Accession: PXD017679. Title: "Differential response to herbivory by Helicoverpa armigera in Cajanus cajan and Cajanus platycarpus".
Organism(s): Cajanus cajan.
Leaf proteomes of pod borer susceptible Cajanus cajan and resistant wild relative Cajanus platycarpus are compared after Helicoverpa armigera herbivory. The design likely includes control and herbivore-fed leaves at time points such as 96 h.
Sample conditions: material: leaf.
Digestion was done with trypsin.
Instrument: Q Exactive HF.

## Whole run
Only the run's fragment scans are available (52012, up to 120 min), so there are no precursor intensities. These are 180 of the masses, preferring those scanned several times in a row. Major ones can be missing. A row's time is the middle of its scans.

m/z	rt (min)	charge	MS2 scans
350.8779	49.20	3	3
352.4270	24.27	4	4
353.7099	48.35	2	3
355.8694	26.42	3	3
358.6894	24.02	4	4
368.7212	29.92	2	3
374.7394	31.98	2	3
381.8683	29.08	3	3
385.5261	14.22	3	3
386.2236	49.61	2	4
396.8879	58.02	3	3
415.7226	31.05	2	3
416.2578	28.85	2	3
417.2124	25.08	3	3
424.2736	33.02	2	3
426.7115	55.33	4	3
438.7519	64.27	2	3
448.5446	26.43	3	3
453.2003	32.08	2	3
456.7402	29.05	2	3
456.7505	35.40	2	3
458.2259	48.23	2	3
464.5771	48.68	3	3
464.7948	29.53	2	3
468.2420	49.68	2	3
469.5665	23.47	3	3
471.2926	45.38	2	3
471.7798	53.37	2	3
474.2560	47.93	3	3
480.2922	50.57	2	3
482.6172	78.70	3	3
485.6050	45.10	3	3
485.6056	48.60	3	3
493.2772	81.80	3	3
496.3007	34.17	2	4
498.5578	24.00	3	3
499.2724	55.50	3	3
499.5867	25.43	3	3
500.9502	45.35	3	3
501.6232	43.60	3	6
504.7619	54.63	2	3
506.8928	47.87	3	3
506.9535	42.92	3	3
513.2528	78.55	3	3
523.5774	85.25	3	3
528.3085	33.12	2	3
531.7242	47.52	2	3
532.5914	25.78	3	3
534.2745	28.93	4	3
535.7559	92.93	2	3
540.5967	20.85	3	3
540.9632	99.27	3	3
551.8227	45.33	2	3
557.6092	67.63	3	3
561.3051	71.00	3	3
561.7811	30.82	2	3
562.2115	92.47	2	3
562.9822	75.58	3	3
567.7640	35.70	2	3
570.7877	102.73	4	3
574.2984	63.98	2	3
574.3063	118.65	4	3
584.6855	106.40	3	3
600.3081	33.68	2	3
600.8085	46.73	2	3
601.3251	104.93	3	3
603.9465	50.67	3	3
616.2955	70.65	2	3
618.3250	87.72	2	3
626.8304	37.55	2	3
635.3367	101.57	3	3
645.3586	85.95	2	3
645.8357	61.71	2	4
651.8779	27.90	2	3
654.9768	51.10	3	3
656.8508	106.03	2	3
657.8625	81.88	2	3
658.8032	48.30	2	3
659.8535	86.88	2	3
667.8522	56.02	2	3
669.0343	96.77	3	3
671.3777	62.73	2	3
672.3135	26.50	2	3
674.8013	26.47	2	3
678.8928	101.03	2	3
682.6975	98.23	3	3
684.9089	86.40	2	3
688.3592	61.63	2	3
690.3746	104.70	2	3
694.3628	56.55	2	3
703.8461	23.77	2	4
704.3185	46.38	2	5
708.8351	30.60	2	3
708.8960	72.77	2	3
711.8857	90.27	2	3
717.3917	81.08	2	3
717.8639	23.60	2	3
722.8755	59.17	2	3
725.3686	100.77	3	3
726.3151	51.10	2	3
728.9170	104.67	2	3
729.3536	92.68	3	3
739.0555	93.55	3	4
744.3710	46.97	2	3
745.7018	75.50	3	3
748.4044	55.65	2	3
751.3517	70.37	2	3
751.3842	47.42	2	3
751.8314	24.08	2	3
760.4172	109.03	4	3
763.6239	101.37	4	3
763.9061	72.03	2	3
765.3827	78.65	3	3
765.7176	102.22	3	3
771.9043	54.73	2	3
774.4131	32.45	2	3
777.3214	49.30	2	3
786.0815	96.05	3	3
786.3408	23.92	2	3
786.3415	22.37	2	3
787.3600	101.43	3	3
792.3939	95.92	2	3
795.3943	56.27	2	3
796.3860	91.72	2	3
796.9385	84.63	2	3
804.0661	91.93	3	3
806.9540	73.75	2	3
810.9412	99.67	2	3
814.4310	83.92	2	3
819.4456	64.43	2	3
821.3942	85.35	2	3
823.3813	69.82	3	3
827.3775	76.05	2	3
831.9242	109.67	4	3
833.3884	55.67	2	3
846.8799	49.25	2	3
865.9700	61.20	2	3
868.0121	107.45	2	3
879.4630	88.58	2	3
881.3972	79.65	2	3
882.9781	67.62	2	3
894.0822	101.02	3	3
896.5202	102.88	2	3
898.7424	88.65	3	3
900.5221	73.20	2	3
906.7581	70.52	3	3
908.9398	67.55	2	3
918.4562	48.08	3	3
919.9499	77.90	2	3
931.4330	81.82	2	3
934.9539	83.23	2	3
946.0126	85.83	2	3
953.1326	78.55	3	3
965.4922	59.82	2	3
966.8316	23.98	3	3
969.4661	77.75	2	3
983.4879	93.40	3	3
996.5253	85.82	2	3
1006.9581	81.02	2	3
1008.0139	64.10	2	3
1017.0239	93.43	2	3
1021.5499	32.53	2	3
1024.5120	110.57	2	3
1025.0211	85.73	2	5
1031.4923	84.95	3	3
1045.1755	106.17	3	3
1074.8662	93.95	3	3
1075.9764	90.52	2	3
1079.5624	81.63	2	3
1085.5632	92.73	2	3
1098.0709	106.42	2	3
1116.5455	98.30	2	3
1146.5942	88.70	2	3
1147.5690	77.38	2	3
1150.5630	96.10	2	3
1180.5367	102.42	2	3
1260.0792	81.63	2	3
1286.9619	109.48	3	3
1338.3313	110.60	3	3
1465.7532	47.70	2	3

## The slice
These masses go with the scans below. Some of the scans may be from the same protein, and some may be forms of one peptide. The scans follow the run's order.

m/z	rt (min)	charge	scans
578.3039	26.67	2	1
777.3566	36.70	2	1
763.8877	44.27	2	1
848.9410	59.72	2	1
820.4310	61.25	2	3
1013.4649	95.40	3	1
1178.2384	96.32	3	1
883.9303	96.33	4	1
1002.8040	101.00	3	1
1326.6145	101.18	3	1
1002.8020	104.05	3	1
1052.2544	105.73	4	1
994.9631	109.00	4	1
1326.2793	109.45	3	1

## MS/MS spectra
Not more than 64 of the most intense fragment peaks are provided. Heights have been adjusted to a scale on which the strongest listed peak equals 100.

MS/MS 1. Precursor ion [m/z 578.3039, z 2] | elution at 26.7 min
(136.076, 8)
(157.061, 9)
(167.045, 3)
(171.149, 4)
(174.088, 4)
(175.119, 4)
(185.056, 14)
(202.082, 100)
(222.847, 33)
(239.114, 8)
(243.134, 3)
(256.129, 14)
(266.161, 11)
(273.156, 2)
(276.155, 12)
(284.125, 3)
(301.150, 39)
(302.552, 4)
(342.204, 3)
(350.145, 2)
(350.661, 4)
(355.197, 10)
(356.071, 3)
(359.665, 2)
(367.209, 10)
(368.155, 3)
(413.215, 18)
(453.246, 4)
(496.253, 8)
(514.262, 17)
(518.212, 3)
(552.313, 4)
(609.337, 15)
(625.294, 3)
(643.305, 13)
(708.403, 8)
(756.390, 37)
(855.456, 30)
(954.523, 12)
Fragment annotation:
y2	276.155
y3	413.215
y4	514.262
y5	643.305
y6	756.390
y7	855.456
y8	954.523
b2	202.082
b3	301.150
y4-H2O	496.253
y5-H2O	625.294
b2-NH3	185.056
b3-NH3	284.125
a2	174.088
a3	273.156
internal-TH	239.114
internal-IE	243.134
internal-HK	266.161
internal-VIE	342.204
internal-ETH-H2O	350.145
internal-THK	367.209
internal-ETH	368.155
Candidates:
1. SNVVIETHKE - 0.99
From: Ferredoxin (KK1_021070, A0A151UBX8)

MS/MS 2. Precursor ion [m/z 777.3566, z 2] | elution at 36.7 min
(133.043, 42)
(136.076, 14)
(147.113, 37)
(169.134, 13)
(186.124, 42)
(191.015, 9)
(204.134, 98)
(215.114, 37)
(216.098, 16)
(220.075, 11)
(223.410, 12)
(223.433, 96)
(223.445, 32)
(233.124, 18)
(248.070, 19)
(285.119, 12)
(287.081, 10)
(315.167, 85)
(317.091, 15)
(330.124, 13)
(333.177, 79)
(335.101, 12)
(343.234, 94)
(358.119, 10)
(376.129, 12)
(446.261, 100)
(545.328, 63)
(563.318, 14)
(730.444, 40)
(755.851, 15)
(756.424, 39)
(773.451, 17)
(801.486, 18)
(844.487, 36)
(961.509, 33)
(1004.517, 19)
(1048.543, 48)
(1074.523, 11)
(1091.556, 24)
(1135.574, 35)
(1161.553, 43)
Fragment annotation:
y1	147.113
y2	204.134
y3	333.177
y4	446.261
y5	545.328
y7	773.451
y8	844.487
y9	1004.517
y10	1091.556
b3	216.098
b4	376.129
y2-H2O	186.124
y3-H2O	315.167
y7-NH3	756.424
y10-NH3	1074.523
y11-NH3	1161.553
b4-H2O	358.119
internal-SC[+57.0215]-CO	220.075
internal-SC[+57.0215]	248.070
internal-SC[+57.0215]S-H2O	317.091
internal-SC[+57.0215]S	335.101
immonium C(cam)	133.043
Candidates:
1. AGSC[+57.0215]SSC[+57.0215]AGK[+43.0058]VIEGK - 0.75
2. [+43.0058]-AGSC[+57.0215]SSC[+57.0215]AGKVIEGK - 0.10
Too few site-determining ions to place the modification firmly.
From: Ferredoxin (KK1_021070, A0A151UBX8)

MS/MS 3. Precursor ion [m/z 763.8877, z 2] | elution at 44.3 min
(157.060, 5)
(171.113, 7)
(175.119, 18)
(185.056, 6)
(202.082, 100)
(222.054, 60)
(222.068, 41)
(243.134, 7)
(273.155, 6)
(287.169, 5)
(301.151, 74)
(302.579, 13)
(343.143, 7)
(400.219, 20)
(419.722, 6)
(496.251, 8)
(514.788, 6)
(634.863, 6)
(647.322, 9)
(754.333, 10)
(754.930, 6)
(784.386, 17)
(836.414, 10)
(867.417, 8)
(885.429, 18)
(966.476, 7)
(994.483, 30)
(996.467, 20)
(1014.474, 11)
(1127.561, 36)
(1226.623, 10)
Compared with scan 1, the neutral mass is about 371.17 Da heavier. The peaks in common include scan 1's b2 and b3. Shifted by that mass: scan 1's y2 to 647.322 (y5 here), y3 to 784.386 (y6 here), y4 to 885.429 (y7 here), y5 to 1014.474 (y8 here), y6 to 1127.561 (y9 here).
Fragment annotation:
y5	647.322
y6	784.386
y7	885.429
y8	1014.474
y9	1127.561
y10	1226.623
b2	202.082
b3	301.151
b4	400.219
y2-H2O	243.134
y7-H2O	867.417
y8-H2O	996.467
b2-NH3	185.056
a3	273.155
internal-ETHK	496.251
Candidates:
1. SNVVIETHKEEEL - 0.99
From: Ferredoxin (KK1_021070, A0A151UBX8)

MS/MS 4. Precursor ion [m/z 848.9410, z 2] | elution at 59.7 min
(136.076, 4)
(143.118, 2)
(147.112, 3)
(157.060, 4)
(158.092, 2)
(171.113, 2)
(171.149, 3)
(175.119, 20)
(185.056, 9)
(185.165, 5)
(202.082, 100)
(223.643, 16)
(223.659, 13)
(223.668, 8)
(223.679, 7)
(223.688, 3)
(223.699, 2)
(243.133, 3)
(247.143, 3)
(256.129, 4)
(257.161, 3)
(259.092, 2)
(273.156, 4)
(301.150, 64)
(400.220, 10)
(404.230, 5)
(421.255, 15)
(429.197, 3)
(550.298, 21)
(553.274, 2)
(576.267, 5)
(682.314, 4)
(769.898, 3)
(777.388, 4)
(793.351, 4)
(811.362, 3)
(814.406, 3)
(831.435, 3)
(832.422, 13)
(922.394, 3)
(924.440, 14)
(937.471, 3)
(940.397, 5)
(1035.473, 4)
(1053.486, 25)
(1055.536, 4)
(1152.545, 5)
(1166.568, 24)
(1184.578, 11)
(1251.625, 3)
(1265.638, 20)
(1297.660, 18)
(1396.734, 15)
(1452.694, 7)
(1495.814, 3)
Against scan 3, this peptide measures about 170.11 Da heavier. Shared peaks include scan 3's b2, b3 and b4. Shifted by that mass: scan 3's y7 to 1055.536 (y8 here), y8 to 1184.578 (y9 here), y9 to 1297.660 (y10 here), y10 to 1396.734 (y11 here).
Fragment annotation:
y8	1055.536
y9	1184.578
y10	1297.660
y11	1396.734
y12	1495.814
b2	202.082
b3	301.150
b4	400.220
b8	937.471
b12	1452.694
y9-H2O	1166.568
b2-NH3	185.056
a3	273.156
internal-IE	243.133
internal-EE	259.092
internal-ETH[+57.0215]K	553.274
Candidates:
1. SNVVIETH[+57.0215]KEEELI - 0.65
2. SNVVIETHK[+57.0215]EEELI - 0.05
Too few site-determining ions to place the modification firmly.
From: Ferredoxin (KK1_021070, A0A151UBX8), if the peptide is right

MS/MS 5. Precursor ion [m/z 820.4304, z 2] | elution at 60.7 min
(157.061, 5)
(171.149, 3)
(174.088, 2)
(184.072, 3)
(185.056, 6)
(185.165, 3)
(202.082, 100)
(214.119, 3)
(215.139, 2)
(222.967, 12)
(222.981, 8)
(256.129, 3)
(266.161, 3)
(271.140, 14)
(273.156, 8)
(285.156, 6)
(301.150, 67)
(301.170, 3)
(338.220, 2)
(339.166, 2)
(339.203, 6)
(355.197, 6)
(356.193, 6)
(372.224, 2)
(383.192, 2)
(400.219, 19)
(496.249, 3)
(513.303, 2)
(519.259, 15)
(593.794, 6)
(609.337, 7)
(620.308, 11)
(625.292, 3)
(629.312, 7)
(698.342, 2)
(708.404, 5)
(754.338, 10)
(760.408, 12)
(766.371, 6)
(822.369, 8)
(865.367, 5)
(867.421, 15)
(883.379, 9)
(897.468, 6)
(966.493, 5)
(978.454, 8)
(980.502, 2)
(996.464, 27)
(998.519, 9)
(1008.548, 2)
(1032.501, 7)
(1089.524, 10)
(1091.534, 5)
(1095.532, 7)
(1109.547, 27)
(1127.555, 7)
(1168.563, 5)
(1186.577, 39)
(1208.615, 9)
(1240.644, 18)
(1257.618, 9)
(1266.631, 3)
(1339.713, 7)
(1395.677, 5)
Relative to scan 3, the neutral mass is about 113.09 Da heavier. Recurring here: that scan's b2, b3 and b4. Shifted by that mass: that scan's y5 to 760.408 (y6 here), y6 to 897.468 (y7 here), y7 to 998.519 (y8 here), y8 to 1127.555 (y9 here), y9 to 1240.644 (y10 here).
Fragment annotation:
y6	760.408
y7	897.468
y8	998.519
y9	1127.555
y10	1240.644
y11	1339.713
b2	202.082
b3	301.150
b4	400.219
b5	513.303
b9	1008.548
b11	1266.631
b12	1395.677
b12^2	698.342
y8-H2O	980.502
y9-H2O	1109.547
b2-H2O	184.072
b2-NH3	185.056
b4-NH3	383.192
a2	174.088
a3	273.156
a4	372.224
internal-NV	214.119
internal-HK	266.161
internal-ETHK	496.249
Candidates:
1. SNVVIETHKEEELI - 0.99
From: Ferredoxin (KK1_021070, A0A151UBX8)

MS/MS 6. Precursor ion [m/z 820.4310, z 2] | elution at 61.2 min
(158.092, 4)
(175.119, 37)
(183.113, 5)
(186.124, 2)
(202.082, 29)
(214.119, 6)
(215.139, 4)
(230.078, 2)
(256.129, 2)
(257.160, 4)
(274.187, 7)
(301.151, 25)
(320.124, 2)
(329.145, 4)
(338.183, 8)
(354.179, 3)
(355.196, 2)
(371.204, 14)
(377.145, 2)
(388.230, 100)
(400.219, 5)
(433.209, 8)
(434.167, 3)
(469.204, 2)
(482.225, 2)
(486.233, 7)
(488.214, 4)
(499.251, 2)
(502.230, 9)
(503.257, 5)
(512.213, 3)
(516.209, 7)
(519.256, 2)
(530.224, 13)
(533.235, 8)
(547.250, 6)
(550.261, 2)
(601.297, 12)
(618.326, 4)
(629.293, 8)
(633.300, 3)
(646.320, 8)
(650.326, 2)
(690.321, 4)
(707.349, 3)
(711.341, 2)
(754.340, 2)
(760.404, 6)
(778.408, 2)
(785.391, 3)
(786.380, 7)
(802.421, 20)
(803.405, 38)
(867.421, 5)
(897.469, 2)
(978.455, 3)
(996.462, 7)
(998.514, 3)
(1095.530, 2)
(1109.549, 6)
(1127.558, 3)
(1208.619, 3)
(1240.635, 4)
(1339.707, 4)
Same precursor as scan 5. Recurring here: scan 5's b3, b4, y6, y7, y8, y9, y10 and y11.
Fragment annotation:
y6	760.404
y7	897.469
y8	998.514
y9	1127.558
y10	1240.635
y11	1339.707
b2	202.082
b3	301.151
b4	400.219
y9-H2O	1109.549
Candidates:
1. SNVVIETHKEEELI - 0.99
From: Ferredoxin (KK1_021070, A0A151UBX8)

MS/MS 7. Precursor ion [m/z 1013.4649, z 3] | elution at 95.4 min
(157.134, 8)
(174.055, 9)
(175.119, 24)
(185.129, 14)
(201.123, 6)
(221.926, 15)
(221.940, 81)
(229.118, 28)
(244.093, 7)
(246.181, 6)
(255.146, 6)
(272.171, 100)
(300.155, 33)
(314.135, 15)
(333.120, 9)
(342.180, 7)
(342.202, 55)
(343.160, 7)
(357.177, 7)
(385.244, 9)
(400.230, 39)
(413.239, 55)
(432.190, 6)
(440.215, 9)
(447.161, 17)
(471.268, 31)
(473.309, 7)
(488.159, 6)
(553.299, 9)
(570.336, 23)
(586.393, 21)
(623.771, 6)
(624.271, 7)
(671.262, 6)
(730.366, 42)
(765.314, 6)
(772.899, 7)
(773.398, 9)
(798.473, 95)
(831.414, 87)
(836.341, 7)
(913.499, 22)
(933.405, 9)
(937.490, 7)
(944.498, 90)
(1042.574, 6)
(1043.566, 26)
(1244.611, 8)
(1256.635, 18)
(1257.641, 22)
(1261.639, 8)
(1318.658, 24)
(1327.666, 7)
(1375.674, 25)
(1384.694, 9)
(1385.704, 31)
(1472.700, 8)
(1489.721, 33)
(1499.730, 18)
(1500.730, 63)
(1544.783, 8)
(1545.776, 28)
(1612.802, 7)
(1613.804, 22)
Fragment annotation:
y1	175.119
y2	272.171
y3	400.230
y4	471.268
y5	570.336
y6	730.366
y7	831.414
y8	944.498
y9	1043.566
y10	1261.639
y11	1318.658
y12	1375.674
y13	1489.721
b3	343.160
b8	836.341
y2-NH3	255.146
y6-NH3^2	357.177
y10-NH3	1244.611
y13-NH3	1472.700
b7-H2O	671.262
internal-LD-CO	201.123
internal-LD	229.118
internal-DQ	244.093
internal-GGW[+31.9898]	333.120
internal-INGG	342.180
internal-GGW[+31.9898]V	432.190
internal-NGGW[+31.9898]	447.161
internal-DDEQ	488.159
Candidates:
1. VDQSDGSFLDDEQINGGW[+31.9898]VLTC[+57.0215]VAQPR - 0.90
From: Ferredoxin (KK1_021070, A0A151UBX8)

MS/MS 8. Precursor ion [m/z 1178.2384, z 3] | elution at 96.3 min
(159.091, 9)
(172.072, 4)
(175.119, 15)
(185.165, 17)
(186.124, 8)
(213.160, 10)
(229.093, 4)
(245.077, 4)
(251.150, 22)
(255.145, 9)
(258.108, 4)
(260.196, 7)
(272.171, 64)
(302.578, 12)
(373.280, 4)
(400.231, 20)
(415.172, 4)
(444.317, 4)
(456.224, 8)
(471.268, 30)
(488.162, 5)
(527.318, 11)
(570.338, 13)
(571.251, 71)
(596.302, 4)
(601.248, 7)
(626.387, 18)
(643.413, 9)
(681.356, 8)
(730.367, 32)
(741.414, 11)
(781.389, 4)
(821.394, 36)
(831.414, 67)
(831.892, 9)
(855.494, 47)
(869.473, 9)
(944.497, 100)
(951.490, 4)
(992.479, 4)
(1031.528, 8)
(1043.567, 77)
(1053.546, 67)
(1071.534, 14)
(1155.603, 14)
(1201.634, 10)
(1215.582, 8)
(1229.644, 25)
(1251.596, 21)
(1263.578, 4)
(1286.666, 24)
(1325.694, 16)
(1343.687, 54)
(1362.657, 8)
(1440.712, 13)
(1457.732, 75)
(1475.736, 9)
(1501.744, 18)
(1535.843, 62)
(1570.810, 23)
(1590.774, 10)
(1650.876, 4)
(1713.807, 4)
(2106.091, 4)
Against scan 7, this peptide measures about 494.32 Da heavier. The peaks in common include scan 7's y2, y3, y4, y5, y6, y7, y8 and y9.
Fragment annotation:
y1	175.119
y2	272.171
y3	400.231
y4	471.268
y5	570.338
y6	730.367
y7	831.414
y8	944.497
y9	1043.567
y10	1229.644
y11	1286.666
y12	1343.687
y13	1457.732
y14	1570.810
b2	213.160
b5	527.318
b6	626.387
b7	741.414
b8	869.473
b10	1071.534
b12	1215.582
b13	1362.657
b14	1475.736
b15	1590.774
y2-NH3	255.145
y13-NH3	1440.712
a2	185.165
internal-NG	172.072
internal-GK	186.124
internal-NGG	229.093
internal-DE	245.077
internal-EQ	258.108
internal-NGGW	415.172
internal-DDEQ	488.162
immonium W	159.091
Candidates:
1. VIEGKVDQSDGSFLDDEQINGGWVLTC[+57.0215]VAQPR - 0.99
From: Ferredoxin (KK1_021070, A0A151UBX8)
Further peaks fit a co-eluting peptide: LHPGGPFDPLGLANDPDQAALLK, 2+, precursor 1178.62. Ions: b2 251.150, y2 260.196, y3 373.280, y4 444.317, y6 643.413, b8 821.394, y8 855.494, b10 1031.528, y11 1155.603, b12 1201.634, b15 1501.744, y15 1535.843, y16 1650.876, y21 2106.091

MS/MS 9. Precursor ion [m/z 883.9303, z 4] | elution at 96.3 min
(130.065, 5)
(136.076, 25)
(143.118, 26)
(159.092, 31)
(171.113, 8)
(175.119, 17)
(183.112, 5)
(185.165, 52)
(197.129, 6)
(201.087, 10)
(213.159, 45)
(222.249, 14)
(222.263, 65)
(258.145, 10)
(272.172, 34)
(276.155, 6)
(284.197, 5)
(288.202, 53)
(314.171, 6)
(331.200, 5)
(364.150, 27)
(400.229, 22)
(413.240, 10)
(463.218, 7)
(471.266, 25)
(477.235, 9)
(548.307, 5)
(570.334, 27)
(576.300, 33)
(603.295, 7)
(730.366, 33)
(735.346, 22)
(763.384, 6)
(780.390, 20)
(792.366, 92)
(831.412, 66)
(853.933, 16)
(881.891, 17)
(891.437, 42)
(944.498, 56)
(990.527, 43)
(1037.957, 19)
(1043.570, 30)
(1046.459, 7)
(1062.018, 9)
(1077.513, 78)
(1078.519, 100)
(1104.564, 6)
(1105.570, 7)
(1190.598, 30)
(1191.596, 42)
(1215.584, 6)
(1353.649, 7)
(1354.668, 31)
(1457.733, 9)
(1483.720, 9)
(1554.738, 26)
The same neutral mass as scan 8, in a different charge state and at about the same time. Shared peaks include scan 8's y3, y4, y5, y6, y7, y8, y9 and y13.
Fragment annotation:
y1	175.119
y2	272.172
y3	400.229
y4	471.266
y5	570.334
y6	730.366
y7	831.412
y8	944.498
y9	1043.570
y13	1457.733
b2	213.159
b12	1215.584
y19-NH3^2	1077.513
a2	185.165
internal-SFLD	463.218
immonium W	159.092
Candidates:
1. VIEGKVDQSDGSFLDDEQINGGWVLTC[+57.0215]VAQPR - 0.90
From: Ferredoxin (KK1_021070, A0A151UBX8)

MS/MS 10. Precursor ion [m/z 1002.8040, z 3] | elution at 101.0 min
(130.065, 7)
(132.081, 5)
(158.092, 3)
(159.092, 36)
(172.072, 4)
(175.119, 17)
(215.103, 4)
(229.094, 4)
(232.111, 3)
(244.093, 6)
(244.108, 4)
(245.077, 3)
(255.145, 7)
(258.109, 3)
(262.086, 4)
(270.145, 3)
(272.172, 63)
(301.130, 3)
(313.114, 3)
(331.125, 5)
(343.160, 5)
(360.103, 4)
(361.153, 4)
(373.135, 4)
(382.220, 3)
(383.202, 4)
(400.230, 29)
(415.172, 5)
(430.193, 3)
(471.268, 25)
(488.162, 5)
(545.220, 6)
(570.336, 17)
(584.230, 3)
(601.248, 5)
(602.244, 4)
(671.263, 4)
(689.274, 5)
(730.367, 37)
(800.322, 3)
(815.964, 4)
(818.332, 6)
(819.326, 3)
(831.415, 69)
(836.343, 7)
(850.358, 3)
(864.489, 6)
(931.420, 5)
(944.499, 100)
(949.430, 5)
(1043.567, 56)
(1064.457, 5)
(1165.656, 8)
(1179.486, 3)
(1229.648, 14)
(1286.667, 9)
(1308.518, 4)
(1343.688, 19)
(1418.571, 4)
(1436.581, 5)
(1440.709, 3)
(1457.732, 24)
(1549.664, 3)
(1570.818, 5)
Relative to scan 7, the neutral mass is about 31.98 Da lighter. Shared peaks include scan 7's y2, y3, y4, y5, y6, y7, y8 and y9. Shifted by that mass: that scan's y10 to 1229.648, y11 to 1286.667, y12 to 1343.688, y13 to 1457.732.
Fragment annotation:
y1	175.119
y2	272.172
y3	400.230
y4	471.268
y5	570.336
y6	730.367
y7	831.415
y8	944.499
y9	1043.567
y10	1229.648
y11	1286.667
y12	1343.688
y13	1457.732
y14	1570.818
b2	215.103
b3	343.160
b4	430.193
b5	545.220
b6	602.244
b7	689.274
b8	836.343
b9	949.430
b10	1064.457
b11	1179.486
b12	1308.518
b13	1436.581
b14	1549.664
y1-NH3	158.092
y2-NH3	255.145
y3-H2O	382.220
y3-NH3	383.202
y13-NH3	1440.709
b6-H2O	584.230
b7-H2O	671.263
b8-H2O	818.332
b9-H2O	931.420
b13-H2O	1418.571
internal-NG	172.072
internal-NGG	229.094
internal-DQ	244.093
internal-GW	244.108
internal-DE	245.077
internal-EQ	258.109
internal-TC[+57.0215]	262.086
internal-GGW	301.130
internal-DQS-H2O	313.114
internal-DQS	331.125
internal-DDE	360.103
internal-TC[+57.0215]V	361.153
internal-DEQ	373.135
internal-NGGW	415.172
internal-DDEQ	488.162
immonium W	159.092
Candidates:
1. VDQSDGSFLDDEQINGGWVLTC[+57.0215]VAQPR - 0.99
From: Ferredoxin (KK1_021070, A0A151UBX8)

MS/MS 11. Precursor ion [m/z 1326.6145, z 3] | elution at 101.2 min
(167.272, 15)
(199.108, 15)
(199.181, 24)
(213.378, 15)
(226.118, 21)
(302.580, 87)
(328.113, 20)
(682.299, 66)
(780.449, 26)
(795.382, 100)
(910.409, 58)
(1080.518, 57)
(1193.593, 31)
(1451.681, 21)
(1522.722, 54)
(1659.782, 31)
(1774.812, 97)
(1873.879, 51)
Fragment annotation:
y5	682.299
y6	795.382
y7	910.409
y9	1080.518
y10	1193.593
y12	1451.681
y13	1522.722
y14	1659.782
y15	1774.812
y16	1873.879
a2	199.181
internal-TP	199.108
internal-PQ	226.118
internal-PDD	328.113
Candidates:
1. LLTPEGPQEFEC[+57.0215]PDDVYIVDHAEELGIDLPYSC[+57.0215]R isolated at M+1 - 0.90
From: Ferredoxin (KK1_021070, A0A151UBX8)

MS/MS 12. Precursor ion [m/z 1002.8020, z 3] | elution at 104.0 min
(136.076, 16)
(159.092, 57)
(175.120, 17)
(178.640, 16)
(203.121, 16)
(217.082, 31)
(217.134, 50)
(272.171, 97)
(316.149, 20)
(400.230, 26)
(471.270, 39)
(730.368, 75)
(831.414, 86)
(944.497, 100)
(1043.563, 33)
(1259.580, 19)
The same precursor as scan 10, but 3 min later. Recurring here: scan 10's y1, y2, y3, y4, y6, y7, y8 and y9.
Fragment annotation:
y1	175.120
y2	272.171
y3	400.230
y4	471.270
y6	730.368
y7	831.414
y8	944.497
y9	1043.563
immonium W	159.092
Candidates:
1. VDQSDGSFLDDEQINGGWVLTC[+57.0215]VAQPR - 0.90
From: Ferredoxin (KK1_021070, A0A151UBX8)

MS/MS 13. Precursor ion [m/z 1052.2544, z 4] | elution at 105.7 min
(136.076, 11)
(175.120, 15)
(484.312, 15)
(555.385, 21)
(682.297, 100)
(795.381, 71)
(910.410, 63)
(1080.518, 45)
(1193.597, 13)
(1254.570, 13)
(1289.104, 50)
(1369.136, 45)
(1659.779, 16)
Fragment annotation:
y1	175.120
y5	682.297
y6	795.381
y7	910.410
y9	1080.518
y10	1193.597
y14	1659.779
b5	555.385
immonium Y	136.076
Candidates:
1. VKLLTPEGPQEFEC[+57.0215]PDDVYIVDHAEELGIDLPYSC[+57.0215]R isolated at M+2 - 0.60
From: Ferredoxin (KK1_021070, A0A151UBX8), if the peptide is right

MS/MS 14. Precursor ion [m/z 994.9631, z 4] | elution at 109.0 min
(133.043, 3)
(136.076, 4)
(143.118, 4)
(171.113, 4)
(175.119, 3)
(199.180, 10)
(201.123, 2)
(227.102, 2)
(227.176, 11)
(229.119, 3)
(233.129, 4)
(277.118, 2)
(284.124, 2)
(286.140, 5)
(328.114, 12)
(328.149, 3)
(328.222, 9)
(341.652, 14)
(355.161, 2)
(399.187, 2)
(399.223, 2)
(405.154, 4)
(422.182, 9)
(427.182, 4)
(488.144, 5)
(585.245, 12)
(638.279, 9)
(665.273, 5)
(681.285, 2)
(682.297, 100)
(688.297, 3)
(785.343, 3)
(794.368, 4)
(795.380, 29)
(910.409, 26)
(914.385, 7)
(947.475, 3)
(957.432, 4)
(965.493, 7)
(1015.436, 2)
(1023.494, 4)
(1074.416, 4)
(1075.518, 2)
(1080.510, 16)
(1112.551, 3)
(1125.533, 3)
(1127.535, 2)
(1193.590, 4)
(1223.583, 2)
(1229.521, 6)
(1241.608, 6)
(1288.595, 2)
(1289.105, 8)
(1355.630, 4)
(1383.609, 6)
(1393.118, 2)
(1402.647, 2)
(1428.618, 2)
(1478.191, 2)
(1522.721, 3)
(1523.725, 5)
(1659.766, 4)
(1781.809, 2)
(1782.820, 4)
Fragment annotation:
y1	175.119
y3	422.182
y4	585.245
y5	682.297
y5^2	341.652
y6	795.380
y7	910.409
y8	1023.494
y9	1080.510
y10	1193.590
y13	1522.721
y14	1659.766
y18^2	1075.518
y22^2	1288.595
b2	227.176
b3	328.222
b9	965.493
b10	1112.551
b11	1241.608
y3-NH3	405.154
y4-H2O^2	284.124
y5-NH3	665.273
b9-H2O	947.475
b11-H2O	1223.583
a2	199.180
internal-LG-CO	143.118
internal-LG	171.113
internal-ID-CO	201.123
internal-PE	227.102
internal-ID	229.119
internal-EF	277.118
internal-GID	286.140
internal-PDD	328.114
internal-TPE	328.149
internal-PQE	355.161
internal-LGID	399.223
internal-PDDV	427.182
internal-C[+57.0215]PDD	488.144
internal-PEGPQE	638.279
immonium C(cam)	133.043
immonium Y	136.076
y13 isotope	1523.725
Candidates:
1. LLTPEGPQEFEC[+57.0215]PDDVYIVDHAEELGIDLPYSC[+57.0215]R - 0.99
From: Ferredoxin (KK1_021070, A0A151UBX8)

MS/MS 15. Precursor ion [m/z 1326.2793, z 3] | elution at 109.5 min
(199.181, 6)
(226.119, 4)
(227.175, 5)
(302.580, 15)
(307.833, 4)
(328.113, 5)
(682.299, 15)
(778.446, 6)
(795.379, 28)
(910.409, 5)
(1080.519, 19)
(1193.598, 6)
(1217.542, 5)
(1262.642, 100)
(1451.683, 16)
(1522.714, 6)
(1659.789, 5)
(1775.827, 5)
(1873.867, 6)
Same neutral mass as scan 14, at another charge and at about the same time. Recurring here: that scan's b2, y5, y6, y7, y9, y10, y13 and y14.
Fragment annotation:
y5	682.299
y6	795.379
y7	910.409
y9	1080.519
y10	1193.598
y12	1451.683
y13	1522.714
y14	1659.789
y16	1873.867
b2	227.175
a2	199.181
internal-PQ	226.119
internal-PDD	328.113
Candidates:
1. LLTPEGPQEFEC[+57.0215]PDDVYIVDHAEELGIDLPYSC[+57.0215]R - 0.90
From: Ferredoxin (KK1_021070, A0A151UBX8)

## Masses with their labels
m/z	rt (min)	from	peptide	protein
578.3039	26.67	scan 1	SNVVIETHKE	Ferredoxin (A0A151UBX8)
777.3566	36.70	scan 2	AGSC[+57.0215]SSC[+57.0215]AGK[+43.0058]VIEGK (site uncertain)	Ferredoxin (A0A151UBX8)
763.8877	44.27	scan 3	SNVVIETHKEEEL	Ferredoxin (A0A151UBX8)
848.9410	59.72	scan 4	SNVVIETH[+57.0215]KEEELI (uncertain)	Ferredoxin (A0A151UBX8), if the peptide is right
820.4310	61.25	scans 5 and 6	SNVVIETHKEEELI	Ferredoxin (A0A151UBX8)
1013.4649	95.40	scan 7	VDQSDGSFLDDEQINGGW[+31.9898]VLTC[+57.0215]VAQPR	Ferredoxin (A0A151UBX8)
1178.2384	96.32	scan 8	VIEGKVDQSDGSFLDDEQINGGWVLTC[+57.0215]VAQPR	Ferredoxin (A0A151UBX8)
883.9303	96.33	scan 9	VIEGKVDQSDGSFLDDEQINGGWVLTC[+57.0215]VAQPR	Ferredoxin (A0A151UBX8)
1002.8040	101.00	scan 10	VDQSDGSFLDDEQINGGWVLTC[+57.0215]VAQPR	Ferredoxin (A0A151UBX8)
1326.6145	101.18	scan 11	LLTPEGPQEFEC[+57.0215]PDDVYIVDHAEELGIDLPYSC[+57.0215]R isolated at M+1	Ferredoxin (A0A151UBX8)
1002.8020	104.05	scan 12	VDQSDGSFLDDEQINGGWVLTC[+57.0215]VAQPR	Ferredoxin (A0A151UBX8)
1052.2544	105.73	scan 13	VKLLTPEGPQEFEC[+57.0215]PDDVYIVDHAEELGIDLPYSC[+57.0215]R isolated at M+2 (uncertain)	Ferredoxin (A0A151UBX8), if the peptide is right
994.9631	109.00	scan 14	LLTPEGPQEFEC[+57.0215]PDDVYIVDHAEELGIDLPYSC[+57.0215]R	Ferredoxin (A0A151UBX8)
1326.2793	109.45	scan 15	LLTPEGPQEFEC[+57.0215]PDDVYIVDHAEELGIDLPYSC[+57.0215]R	Ferredoxin (A0A151UBX8)

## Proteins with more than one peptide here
- Scans 1, 2, 3, 5, 6, 7, 8, 9, 10, 11, 12, 14 and 15: 7 peptides of Ferredoxin (KK1_021070, A0A151UBX8). These scans cover residues 57-146 of its 146 residues. Scans 4 and 13 may belong here too.